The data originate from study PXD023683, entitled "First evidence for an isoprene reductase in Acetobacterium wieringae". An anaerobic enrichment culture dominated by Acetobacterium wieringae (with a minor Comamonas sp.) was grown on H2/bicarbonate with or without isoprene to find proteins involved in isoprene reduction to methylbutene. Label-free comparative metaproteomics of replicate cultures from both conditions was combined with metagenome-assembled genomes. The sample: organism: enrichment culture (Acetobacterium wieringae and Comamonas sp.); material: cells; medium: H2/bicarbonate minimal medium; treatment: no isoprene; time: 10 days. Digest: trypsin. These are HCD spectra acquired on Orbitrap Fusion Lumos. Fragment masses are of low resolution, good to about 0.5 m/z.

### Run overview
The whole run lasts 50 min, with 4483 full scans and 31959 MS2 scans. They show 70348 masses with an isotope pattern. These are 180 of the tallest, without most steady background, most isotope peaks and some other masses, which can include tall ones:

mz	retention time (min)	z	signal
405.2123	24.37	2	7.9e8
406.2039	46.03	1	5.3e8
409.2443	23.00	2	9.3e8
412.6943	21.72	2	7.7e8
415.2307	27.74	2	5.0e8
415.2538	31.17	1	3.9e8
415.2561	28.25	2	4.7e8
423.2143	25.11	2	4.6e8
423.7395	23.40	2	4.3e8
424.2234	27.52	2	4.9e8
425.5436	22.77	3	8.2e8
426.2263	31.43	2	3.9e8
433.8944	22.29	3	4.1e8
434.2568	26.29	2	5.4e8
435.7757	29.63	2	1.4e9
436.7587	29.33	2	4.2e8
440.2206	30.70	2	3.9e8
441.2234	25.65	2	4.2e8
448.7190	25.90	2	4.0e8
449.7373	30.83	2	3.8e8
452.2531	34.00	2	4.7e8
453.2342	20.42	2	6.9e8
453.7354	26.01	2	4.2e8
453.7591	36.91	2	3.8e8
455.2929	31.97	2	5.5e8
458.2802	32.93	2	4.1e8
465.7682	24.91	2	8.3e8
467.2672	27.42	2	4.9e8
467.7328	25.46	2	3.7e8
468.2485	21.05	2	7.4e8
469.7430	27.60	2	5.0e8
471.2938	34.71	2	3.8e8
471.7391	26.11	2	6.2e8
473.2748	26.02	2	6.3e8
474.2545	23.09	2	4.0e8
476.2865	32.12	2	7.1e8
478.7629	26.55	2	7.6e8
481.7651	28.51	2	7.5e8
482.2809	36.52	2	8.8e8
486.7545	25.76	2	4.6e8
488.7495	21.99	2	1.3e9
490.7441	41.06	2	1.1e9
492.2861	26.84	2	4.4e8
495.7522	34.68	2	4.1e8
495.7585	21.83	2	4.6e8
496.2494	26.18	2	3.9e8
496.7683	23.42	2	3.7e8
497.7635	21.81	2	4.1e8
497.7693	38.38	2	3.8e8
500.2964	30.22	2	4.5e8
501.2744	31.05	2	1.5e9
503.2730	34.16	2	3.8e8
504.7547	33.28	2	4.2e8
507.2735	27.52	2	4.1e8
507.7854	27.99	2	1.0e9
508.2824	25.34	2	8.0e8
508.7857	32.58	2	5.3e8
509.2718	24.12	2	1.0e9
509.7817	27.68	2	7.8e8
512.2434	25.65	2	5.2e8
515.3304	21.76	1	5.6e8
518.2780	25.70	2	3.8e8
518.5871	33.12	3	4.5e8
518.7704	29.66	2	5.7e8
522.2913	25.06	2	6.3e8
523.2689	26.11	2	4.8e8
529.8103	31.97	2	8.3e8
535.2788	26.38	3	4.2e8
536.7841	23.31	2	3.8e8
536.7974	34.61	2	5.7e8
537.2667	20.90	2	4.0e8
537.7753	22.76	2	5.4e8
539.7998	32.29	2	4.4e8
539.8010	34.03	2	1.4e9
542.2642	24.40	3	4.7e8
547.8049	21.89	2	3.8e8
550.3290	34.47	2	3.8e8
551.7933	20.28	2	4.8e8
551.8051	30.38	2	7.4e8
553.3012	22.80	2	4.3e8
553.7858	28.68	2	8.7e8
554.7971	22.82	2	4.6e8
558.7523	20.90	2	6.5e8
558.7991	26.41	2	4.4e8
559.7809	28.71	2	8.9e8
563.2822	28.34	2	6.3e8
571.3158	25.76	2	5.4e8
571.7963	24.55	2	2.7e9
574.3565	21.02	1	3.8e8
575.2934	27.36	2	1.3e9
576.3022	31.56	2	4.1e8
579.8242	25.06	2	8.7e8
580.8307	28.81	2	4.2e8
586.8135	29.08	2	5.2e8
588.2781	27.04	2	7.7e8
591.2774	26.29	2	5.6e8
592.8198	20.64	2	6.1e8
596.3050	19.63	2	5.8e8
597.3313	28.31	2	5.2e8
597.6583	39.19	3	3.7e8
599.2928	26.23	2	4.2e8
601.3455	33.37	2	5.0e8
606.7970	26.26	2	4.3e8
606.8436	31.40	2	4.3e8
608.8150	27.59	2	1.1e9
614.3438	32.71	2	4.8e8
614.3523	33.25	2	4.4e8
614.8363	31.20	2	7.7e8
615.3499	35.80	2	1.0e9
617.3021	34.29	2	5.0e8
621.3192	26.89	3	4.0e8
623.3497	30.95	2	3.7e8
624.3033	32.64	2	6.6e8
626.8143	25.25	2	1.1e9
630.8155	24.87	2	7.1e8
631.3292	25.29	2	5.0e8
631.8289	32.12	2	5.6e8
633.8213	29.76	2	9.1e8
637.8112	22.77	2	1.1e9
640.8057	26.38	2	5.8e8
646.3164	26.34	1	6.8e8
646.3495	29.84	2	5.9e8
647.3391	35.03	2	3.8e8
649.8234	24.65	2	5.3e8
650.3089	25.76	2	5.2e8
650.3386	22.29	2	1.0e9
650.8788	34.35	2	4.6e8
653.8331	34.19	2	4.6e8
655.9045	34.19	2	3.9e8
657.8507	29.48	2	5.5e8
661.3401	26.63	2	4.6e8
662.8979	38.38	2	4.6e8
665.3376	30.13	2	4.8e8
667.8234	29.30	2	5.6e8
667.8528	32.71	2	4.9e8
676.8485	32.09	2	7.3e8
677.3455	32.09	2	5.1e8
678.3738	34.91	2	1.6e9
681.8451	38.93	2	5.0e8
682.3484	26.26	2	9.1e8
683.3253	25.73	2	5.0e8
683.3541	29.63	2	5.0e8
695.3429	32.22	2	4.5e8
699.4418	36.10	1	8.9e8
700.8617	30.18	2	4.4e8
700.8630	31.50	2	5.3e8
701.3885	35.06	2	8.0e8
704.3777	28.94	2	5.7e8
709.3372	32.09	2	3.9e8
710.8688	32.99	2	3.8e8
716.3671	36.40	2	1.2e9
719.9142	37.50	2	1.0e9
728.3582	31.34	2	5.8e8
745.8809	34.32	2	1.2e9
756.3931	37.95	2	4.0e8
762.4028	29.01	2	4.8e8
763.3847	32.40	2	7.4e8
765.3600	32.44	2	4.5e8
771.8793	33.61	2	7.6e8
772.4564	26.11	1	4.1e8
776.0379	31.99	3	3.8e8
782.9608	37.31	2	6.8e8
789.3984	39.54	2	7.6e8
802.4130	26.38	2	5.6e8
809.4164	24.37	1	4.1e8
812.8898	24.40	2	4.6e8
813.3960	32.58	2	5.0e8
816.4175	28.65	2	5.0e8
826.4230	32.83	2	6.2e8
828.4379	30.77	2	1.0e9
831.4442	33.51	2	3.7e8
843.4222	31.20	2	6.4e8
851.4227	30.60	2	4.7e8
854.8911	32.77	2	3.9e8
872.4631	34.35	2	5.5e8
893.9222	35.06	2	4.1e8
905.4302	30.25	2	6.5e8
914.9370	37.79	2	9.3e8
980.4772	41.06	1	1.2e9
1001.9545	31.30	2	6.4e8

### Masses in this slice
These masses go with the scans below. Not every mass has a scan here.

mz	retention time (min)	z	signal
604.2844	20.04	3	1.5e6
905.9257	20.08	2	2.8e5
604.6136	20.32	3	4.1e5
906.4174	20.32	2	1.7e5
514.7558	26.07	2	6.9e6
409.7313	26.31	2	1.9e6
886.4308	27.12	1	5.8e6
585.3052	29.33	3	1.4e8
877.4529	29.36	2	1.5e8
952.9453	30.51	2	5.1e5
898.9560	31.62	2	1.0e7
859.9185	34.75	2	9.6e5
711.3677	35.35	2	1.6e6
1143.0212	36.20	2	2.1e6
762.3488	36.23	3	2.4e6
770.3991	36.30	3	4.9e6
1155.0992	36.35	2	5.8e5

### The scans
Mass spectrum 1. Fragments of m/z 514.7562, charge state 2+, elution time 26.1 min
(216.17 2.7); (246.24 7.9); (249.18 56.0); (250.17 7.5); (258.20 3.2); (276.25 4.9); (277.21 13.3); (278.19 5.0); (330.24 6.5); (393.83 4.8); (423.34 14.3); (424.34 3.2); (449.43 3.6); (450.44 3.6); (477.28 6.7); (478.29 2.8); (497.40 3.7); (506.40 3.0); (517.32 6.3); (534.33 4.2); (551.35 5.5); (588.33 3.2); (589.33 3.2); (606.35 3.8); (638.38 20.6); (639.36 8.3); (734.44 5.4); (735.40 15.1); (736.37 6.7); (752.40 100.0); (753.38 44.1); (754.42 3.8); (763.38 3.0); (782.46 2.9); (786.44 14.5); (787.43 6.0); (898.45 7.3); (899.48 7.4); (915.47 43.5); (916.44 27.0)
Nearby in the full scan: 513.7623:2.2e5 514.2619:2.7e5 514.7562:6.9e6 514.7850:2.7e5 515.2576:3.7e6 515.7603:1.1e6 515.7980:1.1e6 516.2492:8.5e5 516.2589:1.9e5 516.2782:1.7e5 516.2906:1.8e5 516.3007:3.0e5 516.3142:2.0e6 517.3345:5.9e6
Peaks accounted for:
- y2 +EK, 276.25
- y3 +F, 423.34
- y4 +Q, 551.35
- y5 +S, 638.38
- y6 +N, 752.40
- y7 +Y, 915.47
- b2 +LY, 277.21
- b4 +NS, 478.29
- b5 +Q, 606.35
- y2-H2O, 258.20
- y4-NH3, 534.33
- y6-H2O, 734.44
- y7-NH3, 898.45
- b5-H2O, 588.33
- a2, 249.18
- b6-H2O or y6-NH3, 735.40
- y3 13C, 424.34
- y5 13C, 639.36
- y7 13C, 916.44
Peptide: LYNSQFEK (99%)

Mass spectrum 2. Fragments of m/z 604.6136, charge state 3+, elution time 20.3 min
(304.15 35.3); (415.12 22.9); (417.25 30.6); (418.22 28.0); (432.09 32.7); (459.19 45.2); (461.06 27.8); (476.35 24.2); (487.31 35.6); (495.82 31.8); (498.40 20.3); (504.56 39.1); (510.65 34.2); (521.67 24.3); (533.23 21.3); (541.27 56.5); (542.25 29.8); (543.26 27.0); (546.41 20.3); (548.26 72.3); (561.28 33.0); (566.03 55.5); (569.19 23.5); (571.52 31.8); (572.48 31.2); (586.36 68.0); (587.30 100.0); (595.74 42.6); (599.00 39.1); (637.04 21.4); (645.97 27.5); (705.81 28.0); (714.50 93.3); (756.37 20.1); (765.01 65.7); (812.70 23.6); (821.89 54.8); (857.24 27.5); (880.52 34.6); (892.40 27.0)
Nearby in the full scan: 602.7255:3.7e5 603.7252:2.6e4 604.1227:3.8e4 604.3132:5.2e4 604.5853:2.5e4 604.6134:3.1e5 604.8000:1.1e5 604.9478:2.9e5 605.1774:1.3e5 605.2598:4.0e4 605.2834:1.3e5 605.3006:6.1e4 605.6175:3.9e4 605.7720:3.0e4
Peaks accounted for:
- y2 +ER, 304.15
- y4 +N[Deamidated]N, 533.23
- y8, 892.40
- y12++, 645.97
- y13++ +H, 714.50
- y14++ +T, 765.01
- y15+++ +L, 548.26
- y16++ +A, 857.24
- b8++, 417.25
- b9++ +S, 461.06
- b11++ +GN, 546.41
- precursor-H2O+++, 599.00
Peptide: VALTHSSHSGNSTN[Deamidated]NER (50%); else VALTHSSHSGNSTNN[Deamidated]ER (45%)
The fragments leave the site open.

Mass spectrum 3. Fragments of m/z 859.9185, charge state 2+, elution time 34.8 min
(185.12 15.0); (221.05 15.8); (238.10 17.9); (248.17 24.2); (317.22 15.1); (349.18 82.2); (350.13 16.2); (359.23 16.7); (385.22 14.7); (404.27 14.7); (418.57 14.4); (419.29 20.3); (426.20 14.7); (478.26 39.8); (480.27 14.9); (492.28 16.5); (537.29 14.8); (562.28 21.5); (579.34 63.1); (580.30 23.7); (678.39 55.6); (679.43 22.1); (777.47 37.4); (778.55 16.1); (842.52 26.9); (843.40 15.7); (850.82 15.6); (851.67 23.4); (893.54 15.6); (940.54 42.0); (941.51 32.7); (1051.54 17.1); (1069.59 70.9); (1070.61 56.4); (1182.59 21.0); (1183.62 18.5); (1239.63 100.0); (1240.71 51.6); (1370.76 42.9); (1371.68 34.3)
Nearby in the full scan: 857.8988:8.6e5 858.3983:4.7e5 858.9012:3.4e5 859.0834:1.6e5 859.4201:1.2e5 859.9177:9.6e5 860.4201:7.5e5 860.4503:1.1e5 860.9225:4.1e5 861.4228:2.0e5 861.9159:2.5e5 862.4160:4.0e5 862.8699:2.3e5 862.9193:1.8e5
Peaks accounted for:
- y2 +TK, 248.17
- y4 +TE, 478.26
- y5 +T, 579.34
- y6 +V, 678.39
- y7 +V, 777.47
- y8 +Y, 940.54
- y9 +E, 1069.59
- y10 +I, 1182.59
- y11 +G, 1239.63
- y12 +M, 1370.76
- b2 +YG, 221.05
- b3 +Q, 349.18
- b4 +M, 480.27
- b5 +G, 537.29
- y3-H2O, 359.23
- y5-NH3, 562.28
- y9-H2O, 1051.54
- precursor-H2O++, 850.82
- b3 13C, 350.13
- y5 13C, 580.30
- y6 13C, 679.43
- y9 13C, 1070.61
- y10 13C, 1183.62
- y11 13C, 1240.71
- y12 13C, 1371.68
Peptide: YGQMGIEYVVTTETK (99%)

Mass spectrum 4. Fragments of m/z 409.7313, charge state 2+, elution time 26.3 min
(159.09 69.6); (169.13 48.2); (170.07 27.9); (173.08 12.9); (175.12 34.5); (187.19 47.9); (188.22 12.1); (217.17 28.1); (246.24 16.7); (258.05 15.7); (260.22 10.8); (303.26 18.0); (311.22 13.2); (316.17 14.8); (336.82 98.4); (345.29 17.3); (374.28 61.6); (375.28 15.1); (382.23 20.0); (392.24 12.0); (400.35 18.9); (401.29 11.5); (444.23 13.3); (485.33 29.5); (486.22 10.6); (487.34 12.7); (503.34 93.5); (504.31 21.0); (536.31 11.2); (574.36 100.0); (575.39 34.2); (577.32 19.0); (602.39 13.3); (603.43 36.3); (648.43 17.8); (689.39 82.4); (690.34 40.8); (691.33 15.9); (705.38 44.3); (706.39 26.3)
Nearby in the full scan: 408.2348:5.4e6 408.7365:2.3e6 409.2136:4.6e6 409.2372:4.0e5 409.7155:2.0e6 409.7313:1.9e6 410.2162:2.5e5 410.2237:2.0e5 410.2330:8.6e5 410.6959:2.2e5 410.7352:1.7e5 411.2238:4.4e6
Peaks accounted for:
- y1 +R, 175.12
- y2 +A, 246.24
- y4 +KE, 503.34
- y5 +A, 574.36
- b3 +MIA, 316.17
- b4 +K, 444.23
- y4-H2O, 485.33
- a2, 217.17
- y4-H2O 13C, 486.22
- y4 13C, 504.31
- y5 13C, 575.39
Peptide: MIAKEAR (80%)

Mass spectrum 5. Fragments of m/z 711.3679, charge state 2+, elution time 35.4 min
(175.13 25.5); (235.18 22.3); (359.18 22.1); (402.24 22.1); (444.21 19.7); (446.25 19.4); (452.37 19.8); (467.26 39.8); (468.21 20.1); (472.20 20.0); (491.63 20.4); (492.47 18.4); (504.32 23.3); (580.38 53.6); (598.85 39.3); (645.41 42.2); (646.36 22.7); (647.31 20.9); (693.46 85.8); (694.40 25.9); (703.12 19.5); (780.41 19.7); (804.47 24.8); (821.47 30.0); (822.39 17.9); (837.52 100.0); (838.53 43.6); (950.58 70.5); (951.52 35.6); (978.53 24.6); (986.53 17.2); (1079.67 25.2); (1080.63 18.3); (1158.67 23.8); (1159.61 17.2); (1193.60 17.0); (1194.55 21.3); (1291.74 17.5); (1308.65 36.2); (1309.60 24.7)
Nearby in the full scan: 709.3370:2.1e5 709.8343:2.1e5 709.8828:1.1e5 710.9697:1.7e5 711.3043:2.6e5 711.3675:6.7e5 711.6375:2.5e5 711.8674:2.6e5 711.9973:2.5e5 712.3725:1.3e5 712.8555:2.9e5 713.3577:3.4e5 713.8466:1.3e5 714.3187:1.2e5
Peaks accounted for:
- y1 +R, 175.13
- y4 +DIT, 504.32
- y6 +YI, 780.41
- y7 +G, 837.52
- y8 +L, 950.58
- y9 +E, 1079.67
- y10 +N, 1193.60
- y11 +N[Deamidated], 1308.65
- b4, 472.20
- y11-NH3, 1291.74
- a4, 444.21
- y7 13C, 838.53
- y8 13C, 951.52
- y9 13C, 1080.63
- y11 13C, 1309.60
Peptide: IN[Deamidated]NELGYIDITR (80%); else INN[Deamidated]ELGYIDITR (15%)
The fragments leave the site open.

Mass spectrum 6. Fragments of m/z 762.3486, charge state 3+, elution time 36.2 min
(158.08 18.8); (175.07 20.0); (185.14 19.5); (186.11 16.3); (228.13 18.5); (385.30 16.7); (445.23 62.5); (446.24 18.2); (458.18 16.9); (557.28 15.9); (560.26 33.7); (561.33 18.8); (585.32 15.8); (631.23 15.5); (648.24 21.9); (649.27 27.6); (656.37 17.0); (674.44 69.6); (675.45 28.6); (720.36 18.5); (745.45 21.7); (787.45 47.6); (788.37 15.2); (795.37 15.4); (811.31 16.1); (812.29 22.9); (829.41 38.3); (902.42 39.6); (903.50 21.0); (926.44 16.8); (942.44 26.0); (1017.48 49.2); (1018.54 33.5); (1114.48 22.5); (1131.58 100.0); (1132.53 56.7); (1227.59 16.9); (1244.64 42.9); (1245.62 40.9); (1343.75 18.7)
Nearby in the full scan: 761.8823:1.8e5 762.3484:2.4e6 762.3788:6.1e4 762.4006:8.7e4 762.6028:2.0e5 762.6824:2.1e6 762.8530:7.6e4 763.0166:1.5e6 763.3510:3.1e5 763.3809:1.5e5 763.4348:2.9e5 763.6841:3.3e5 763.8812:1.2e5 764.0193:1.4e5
Peaks accounted for:
- y1 +R, 175.07
- y4 +AAQ, 445.23
- y5 +D, 560.26
- y6 +N, 674.44
- y7 +L, 787.45
- y8 +D, 902.42
- y9 +D, 1017.48
- y10 +N, 1131.58
- y11 +I, 1244.64
- y12 +V, 1343.75
- b7, 829.41
- b8 +I, 942.44
- y6-H2O, 656.37
- y10-NH3, 1114.48
- y10-H2O++, 557.28
- y11-NH3, 1227.59
- b6-H2O, 648.24
- b6-NH3, 649.27
- b7-H2O, 811.31
- b7-NH3, 812.29
- a2 or y1-NH3, 158.08
- y13-NH3++ or y13-H2O++, 720.36
- y4 13C, 446.24
- y6 13C, 675.45
- y7 13C, 788.37
- y8 13C, 903.50
- y9 13C, 1018.54
- y10 13C, 1132.53
- y11 13C, 1245.62
Peptide: NADDYSYIVINDDLNDAAQR (99%)

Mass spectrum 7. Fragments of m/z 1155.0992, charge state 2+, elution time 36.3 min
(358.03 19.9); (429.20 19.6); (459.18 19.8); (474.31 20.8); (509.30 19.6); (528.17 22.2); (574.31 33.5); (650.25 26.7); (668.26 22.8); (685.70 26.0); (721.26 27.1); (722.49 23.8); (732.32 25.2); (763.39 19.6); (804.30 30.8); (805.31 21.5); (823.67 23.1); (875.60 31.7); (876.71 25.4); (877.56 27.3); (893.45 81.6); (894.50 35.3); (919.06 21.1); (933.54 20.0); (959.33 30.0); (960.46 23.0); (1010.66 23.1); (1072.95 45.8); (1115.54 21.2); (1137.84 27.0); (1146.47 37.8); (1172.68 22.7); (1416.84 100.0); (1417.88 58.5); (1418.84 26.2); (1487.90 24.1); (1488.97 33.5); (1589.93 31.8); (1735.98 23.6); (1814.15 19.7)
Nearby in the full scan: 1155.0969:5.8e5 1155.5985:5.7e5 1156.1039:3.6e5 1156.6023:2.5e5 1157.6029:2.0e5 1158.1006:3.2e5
Peaks accounted for:
- y6, 685.70
- y12, 1416.84
- y13 +A, 1487.90
- y15 +FT, 1735.98
- b4, 459.18
- b5 +D, 574.31
- b6 +F, 721.26
- b8 +TA, 893.45
- b8-H2O, 875.60
- precursor-H2O++, 1146.47
- b8 13C, 894.50
- y12 13C, 1417.88
Peptide: KQAMDFTAPYLENDQVIVVK (90%)

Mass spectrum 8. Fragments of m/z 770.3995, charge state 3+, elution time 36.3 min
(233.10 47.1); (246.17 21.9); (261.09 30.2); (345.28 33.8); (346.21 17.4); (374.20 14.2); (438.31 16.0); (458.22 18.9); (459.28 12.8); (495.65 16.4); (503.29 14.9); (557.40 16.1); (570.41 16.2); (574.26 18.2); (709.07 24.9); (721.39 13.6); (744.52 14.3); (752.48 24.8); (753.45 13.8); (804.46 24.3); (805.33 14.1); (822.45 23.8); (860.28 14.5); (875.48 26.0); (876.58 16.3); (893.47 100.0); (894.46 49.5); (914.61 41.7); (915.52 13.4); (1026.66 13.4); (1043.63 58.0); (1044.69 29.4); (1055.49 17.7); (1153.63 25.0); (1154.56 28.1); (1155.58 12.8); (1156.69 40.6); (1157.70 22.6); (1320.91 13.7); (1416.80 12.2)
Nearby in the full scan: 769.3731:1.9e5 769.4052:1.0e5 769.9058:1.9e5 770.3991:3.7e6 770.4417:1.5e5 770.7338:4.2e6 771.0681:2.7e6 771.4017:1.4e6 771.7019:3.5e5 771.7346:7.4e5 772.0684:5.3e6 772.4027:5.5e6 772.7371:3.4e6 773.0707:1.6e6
Same neutral mass as scan 7, in a different charge state and at about the same time. Shared peaks include scan 7's b5, b6, b8 and y12.
Peaks accounted for:
- y2 +VK, 246.17
- y3 +V, 345.28
- y5 +VI, 557.40
- y8 +NDQ, 914.61
- y9 +E, 1043.63
- y10 +L, 1156.69
- y12 +PY, 1416.80
- y12++, 709.07
- y13++ +A, 744.52
- b5, 574.26
- b6 +F, 721.39
- b7 +T, 822.45
- b8 +A, 893.47
- b9++ +P, 495.65
- b10 +Y, 1153.63
- b8-H2O, 875.48
- b8-H2O 13C, 876.58
- b8 13C, 894.46
- y8 13C, 915.52
- y9 13C, 1044.69
- y10 13C, 1157.70
Peptide: KQAMDFTAPYLENDQVIVVK (99%)

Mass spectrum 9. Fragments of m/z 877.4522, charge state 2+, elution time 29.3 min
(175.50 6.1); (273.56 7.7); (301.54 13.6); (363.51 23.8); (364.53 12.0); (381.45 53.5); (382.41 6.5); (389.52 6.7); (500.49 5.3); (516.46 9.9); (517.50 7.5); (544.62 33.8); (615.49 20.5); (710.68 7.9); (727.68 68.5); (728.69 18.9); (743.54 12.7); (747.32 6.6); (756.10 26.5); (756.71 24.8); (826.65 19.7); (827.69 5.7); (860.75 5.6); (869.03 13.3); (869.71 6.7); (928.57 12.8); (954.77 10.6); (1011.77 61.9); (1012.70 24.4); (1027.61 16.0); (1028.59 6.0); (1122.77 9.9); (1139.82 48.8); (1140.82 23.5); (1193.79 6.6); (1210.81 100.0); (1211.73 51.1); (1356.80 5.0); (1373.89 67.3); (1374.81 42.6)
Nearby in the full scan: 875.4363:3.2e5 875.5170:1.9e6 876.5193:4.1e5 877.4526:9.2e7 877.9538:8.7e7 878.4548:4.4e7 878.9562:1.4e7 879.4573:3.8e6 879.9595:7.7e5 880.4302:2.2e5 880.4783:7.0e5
Peaks accounted for:
- y3 +TLR, 389.52
- y4 +Q, 517.50
- y6 +PL, 727.68
- y7 +V, 826.65
- y8 +Q, 954.77
- y9 +G, 1011.77
- y10 +Q, 1139.82
- y11 +A, 1210.81
- y12 +Y, 1373.89
- y13++ +H, 756.10
- b3 +NEH, 381.45
- b5 +YA, 615.49
- b6 +Q, 743.54
- b8 +GQ, 928.57
- b9 +V, 1027.61
- y4-NH3, 500.49
- y6-NH3, 710.68
- y10-NH3, 1122.77
- y11-NH3, 1193.79
- y12-NH3, 1356.80
- y13-H2O++, 747.32
- a4, 516.46
- b3 13C, 382.41
- y6 13C, 728.69
- y7 13C, 827.69
- y9 13C, 1012.70
- b9 13C, 1028.59
- y10 13C, 1140.82
- y11 13C, 1211.73
- y12 13C, 1374.81
Peptide: NEHYAQGQVPLQTLR (99%)

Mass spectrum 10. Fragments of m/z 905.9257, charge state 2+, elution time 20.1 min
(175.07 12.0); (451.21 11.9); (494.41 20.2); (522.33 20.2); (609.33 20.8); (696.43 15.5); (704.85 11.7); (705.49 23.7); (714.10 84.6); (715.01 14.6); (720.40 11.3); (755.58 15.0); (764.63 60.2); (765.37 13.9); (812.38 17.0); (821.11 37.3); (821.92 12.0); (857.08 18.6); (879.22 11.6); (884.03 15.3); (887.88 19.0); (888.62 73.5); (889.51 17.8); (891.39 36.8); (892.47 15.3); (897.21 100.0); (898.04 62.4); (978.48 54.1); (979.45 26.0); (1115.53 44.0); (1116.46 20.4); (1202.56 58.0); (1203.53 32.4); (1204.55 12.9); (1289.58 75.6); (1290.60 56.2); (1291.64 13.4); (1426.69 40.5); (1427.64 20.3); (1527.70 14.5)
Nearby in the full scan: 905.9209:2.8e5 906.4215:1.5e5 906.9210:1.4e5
Peaks accounted for:
- y1 +R, 175.07
- y6, 720.40
- y8 +GN, 891.39
- y9 +S, 978.48
- y10 +H, 1115.53
- y11 +S, 1202.56
- y12 +S, 1289.58
- y13 +H, 1426.69
- y13++, 714.10
- y14 +T, 1527.70
- y14++, 764.63
- y15++ +L, 821.11
- b5, 522.33
- b6 +S, 609.33
- b7 +S, 696.43
- y13-H2O++, 704.85
- y14-H2O++, 755.58
- a5, 494.41
- precursor-H2O++, 897.21
- y8 13C, 892.47
- y9 13C, 979.45
- y10 13C, 1116.46
- y11 13C, 1203.53
- y12 13C, 1290.60
- y13 13C, 1427.64
Peptide: VALTHSSHSGNSTNNER (99%)

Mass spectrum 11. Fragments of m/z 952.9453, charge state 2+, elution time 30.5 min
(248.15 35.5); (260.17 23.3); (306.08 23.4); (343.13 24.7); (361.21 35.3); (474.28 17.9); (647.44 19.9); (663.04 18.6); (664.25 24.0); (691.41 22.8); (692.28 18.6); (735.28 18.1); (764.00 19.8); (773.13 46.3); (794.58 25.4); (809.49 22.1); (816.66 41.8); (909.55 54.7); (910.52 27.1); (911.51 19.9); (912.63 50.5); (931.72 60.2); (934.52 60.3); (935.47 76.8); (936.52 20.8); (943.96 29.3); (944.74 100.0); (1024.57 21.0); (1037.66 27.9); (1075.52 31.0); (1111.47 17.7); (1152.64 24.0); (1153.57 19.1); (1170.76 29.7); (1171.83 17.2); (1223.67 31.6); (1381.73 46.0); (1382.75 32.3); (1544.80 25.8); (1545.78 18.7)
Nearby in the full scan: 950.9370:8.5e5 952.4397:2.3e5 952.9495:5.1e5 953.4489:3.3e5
Peaks accounted for:
- y2 +TK, 248.15
- y6, 647.44
- y7 +F, 794.58
- y8 +D, 909.55
- y9 +K, 1037.66
- y10 +D, 1152.64
- y11 +A, 1223.67
- y12++ +T, 663.04
- y13 +G, 1381.73
- y13++, 691.41
- y14 +Y, 1544.80
- y15++ +S, 816.66
- b11, 1111.47
- b4-H2O, 343.13
- b7-H2O, 664.25
- b8-H2O, 735.28
- b4 or y3, 361.21
- y14-H2O++ or b15-H2O++, 764.00
- y14++ or b15++, 773.13
- precursor-H2O++, 943.96
- y8 13C, 910.52
- y10 13C, 1153.57
- y13 13C, 1382.75
- y14 13C, 1545.78
Peptide: GSESYGTADKDFSAQLTK (99%)

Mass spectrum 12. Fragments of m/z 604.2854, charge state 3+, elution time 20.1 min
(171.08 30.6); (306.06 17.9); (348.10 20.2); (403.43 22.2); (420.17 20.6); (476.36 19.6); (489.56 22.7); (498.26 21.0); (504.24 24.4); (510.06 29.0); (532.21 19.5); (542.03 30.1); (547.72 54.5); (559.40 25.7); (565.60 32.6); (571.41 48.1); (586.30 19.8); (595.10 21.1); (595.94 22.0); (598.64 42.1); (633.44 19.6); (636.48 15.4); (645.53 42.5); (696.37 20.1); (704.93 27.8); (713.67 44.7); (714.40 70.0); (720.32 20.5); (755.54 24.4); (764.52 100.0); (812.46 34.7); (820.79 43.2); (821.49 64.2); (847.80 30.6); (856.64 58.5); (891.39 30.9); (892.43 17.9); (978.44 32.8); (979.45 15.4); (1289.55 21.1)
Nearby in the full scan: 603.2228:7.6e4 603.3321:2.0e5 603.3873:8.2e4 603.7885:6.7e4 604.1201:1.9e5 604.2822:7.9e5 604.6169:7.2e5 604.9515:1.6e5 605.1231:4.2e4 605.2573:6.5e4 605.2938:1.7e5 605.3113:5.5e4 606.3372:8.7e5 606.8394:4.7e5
Same neutral mass as scan 10, at another charge and at about the same time. Recurring here: scan 10's b7, y6, y8, y9, y12, y13++, y14++ and y15++.
Peaks accounted for:
- y4, 532.21
- y5 +T, 633.44
- y6 +S, 720.32
- y8 +GN, 891.39
- y9 +S, 978.44
- y12 +SSH, 1289.55
- y12++, 645.53
- y13++ +H, 713.67
- y13+++, 476.36
- y14++ +T, 764.52
- y14+++, 510.06
- y15++ +L, 820.79
- y15+++, 547.72
- y16++ +A, 856.64
- y16+++, 571.41
- b2 +VA, 171.08
- b7, 696.37
- y12-H2O++, 636.48
- y13-H2O++, 704.93
- y14-H2O++, 755.54
- b10++ or y9++, 489.56
- precursor-H2O+++, 598.64
- y8 13C, 892.43
- y9 13C, 979.45
Peptide: VALTHSSHSGNSTNNER (99%)

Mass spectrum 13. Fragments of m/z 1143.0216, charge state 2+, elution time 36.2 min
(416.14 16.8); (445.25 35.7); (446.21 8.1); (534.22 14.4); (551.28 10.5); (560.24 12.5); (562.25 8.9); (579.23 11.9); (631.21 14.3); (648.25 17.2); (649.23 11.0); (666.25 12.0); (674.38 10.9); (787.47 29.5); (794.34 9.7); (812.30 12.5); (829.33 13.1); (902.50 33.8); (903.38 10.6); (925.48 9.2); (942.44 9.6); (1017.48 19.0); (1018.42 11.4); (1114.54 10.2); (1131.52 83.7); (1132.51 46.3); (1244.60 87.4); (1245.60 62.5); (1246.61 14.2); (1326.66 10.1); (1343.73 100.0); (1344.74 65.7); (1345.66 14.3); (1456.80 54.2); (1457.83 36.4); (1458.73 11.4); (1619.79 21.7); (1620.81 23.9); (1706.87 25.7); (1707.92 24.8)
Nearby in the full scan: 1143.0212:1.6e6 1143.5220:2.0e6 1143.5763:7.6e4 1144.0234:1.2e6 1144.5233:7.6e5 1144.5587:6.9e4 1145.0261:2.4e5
Same neutral mass as scan 6, in a different charge state and at about the same time. Recurring here: that scan's y5, y6, y7, y8, y9, y10, y11 and y12.
Peaks accounted for:
- y4, 445.25
- y5 +D, 560.24
- y6 +N, 674.38
- y7 +L, 787.47
- y8 +D, 902.50
- y9 +D, 1017.48
- y10 +N, 1131.52
- y11 +I, 1244.60
- y12 +V, 1343.73
- y13 +I, 1456.80
- y14 +Y, 1619.79
- y15 +S, 1706.87
- b4, 416.14
- b5 +Y, 579.23
- b6 +S, 666.25
- b7 +Y, 829.33
- b8 +I, 942.44
- y10-NH3, 1114.54
- y12-NH3, 1326.66
- b5-NH3, 562.25
- b6-H2O, 648.25
- b7-NH3, 812.30
- b8-NH3, 925.48
- a5, 551.28
- y4 13C, 446.21
- y8 13C, 903.38
- y9 13C, 1018.42
- y10 13C, 1132.51
- y11 13C, 1245.60
- y12 13C, 1344.74
- y13 13C, 1457.83
- y14 13C, 1620.81
- y15 13C, 1707.92
Peptide: NADDYSYIVINDDLNDAAQR (99%)

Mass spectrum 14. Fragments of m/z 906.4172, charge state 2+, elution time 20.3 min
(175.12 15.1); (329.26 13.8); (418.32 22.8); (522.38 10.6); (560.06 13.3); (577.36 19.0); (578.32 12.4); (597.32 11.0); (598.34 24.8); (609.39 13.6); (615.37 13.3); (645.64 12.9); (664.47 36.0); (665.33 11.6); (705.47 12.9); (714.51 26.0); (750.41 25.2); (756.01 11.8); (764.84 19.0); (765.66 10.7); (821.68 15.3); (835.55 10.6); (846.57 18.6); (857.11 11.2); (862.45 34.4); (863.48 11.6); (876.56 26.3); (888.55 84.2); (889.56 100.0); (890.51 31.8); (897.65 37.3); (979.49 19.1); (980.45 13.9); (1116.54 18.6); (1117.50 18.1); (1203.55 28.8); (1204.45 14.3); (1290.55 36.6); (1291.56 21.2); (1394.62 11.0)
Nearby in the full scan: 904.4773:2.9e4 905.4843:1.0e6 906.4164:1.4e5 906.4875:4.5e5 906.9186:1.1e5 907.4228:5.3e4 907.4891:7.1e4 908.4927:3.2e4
Against scan 10, the neutral mass is about 0.98 Da heavier. Shared peaks include that scan's b5, b6, y1, y13++ and y14++.
Peaks accounted for:
- y1 +R, 175.12
- y3 +NE, 418.32
- y7, 835.55
- y9 +SG, 979.49
- y10 +H, 1116.54
- y11 +S, 1203.55
- y12 +S, 1290.55
- y13++ +H, 714.51
- y14++ +T, 764.84
- y15++ +L, 821.68
- y16++ +A, 857.11
- b5, 522.38
- b6 +S, 609.39
- b14, 1394.62
- y13-H2O++, 705.47
- y14-H2O++, 756.01
- precursor-H2O++, 897.65
- y9 13C, 980.45
- y11 13C, 1204.45
- y12 13C, 1291.56
Peptide: VALTHSSHSGNSTN[Deamidated]NER (85%); else VALTHSSHSGN[Deamidated]STNNER (10%)
The fragments leave the site open.

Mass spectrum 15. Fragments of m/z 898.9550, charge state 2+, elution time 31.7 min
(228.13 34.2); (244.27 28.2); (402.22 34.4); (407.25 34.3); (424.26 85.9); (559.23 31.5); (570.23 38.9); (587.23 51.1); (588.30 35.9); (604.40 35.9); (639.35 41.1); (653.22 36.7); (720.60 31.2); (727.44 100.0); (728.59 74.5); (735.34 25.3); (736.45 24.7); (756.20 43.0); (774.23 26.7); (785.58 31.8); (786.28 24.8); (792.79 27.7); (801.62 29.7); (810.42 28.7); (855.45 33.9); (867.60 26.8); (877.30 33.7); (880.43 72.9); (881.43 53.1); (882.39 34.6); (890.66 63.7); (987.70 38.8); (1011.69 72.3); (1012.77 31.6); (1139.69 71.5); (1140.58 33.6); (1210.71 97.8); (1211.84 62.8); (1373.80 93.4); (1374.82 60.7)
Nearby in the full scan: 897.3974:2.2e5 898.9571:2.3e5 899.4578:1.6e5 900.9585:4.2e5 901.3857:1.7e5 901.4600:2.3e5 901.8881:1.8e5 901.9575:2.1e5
Peaks accounted for:
- y6, 727.44
- y9 +GQV, 1011.69
- y10 +Q, 1139.69
- y11 +A, 1210.71
- y12 +Y, 1373.80
- y13++ +H, 756.20
- b3 +[Carbamyl]-NEH, 424.26
- b4 +Y, 587.23
- b6 +AQ, 786.28
- b3-NH3, 407.25
- a4, 559.23
- b4-NH3 or y10++, 570.23
- y9 13C, 1012.77
- y10 13C, 1140.58
- y11 13C, 1211.84
- y12 13C, 1374.82
Peptide: [Carbamyl]-NEHYAQGQVPLQTLR (30%)

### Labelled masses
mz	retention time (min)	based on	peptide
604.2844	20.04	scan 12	VALTHSSHSGNSTNNER
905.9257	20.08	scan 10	VALTHSSHSGNSTNNER
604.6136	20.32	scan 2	VALTHSSHSGNSTN[Deamidated]NER (site uncertain)
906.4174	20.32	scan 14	VALTHSSHSGNSTN[Deamidated]NER (site uncertain)
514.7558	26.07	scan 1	LYNSQFEK
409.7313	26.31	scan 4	MIAKEAR (uncertain)
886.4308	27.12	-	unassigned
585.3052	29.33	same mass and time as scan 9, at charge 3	NEHYAQGQVPLQTLR
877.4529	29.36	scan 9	NEHYAQGQVPLQTLR
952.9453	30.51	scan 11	GSESYGTADKDFSAQLTK
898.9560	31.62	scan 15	[Carbamyl]-NEHYAQGQVPLQTLR (only a guess)
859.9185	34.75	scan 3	YGQMGIEYVVTTETK
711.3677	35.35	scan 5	IN[Deamidated]NELGYIDITR (site uncertain)
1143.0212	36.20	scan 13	NADDYSYIVINDDLNDAAQR
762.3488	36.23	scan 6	NADDYSYIVINDDLNDAAQR
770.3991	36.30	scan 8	KQAMDFTAPYLENDQVIVVK
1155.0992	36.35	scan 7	KQAMDFTAPYLENDQVIVVK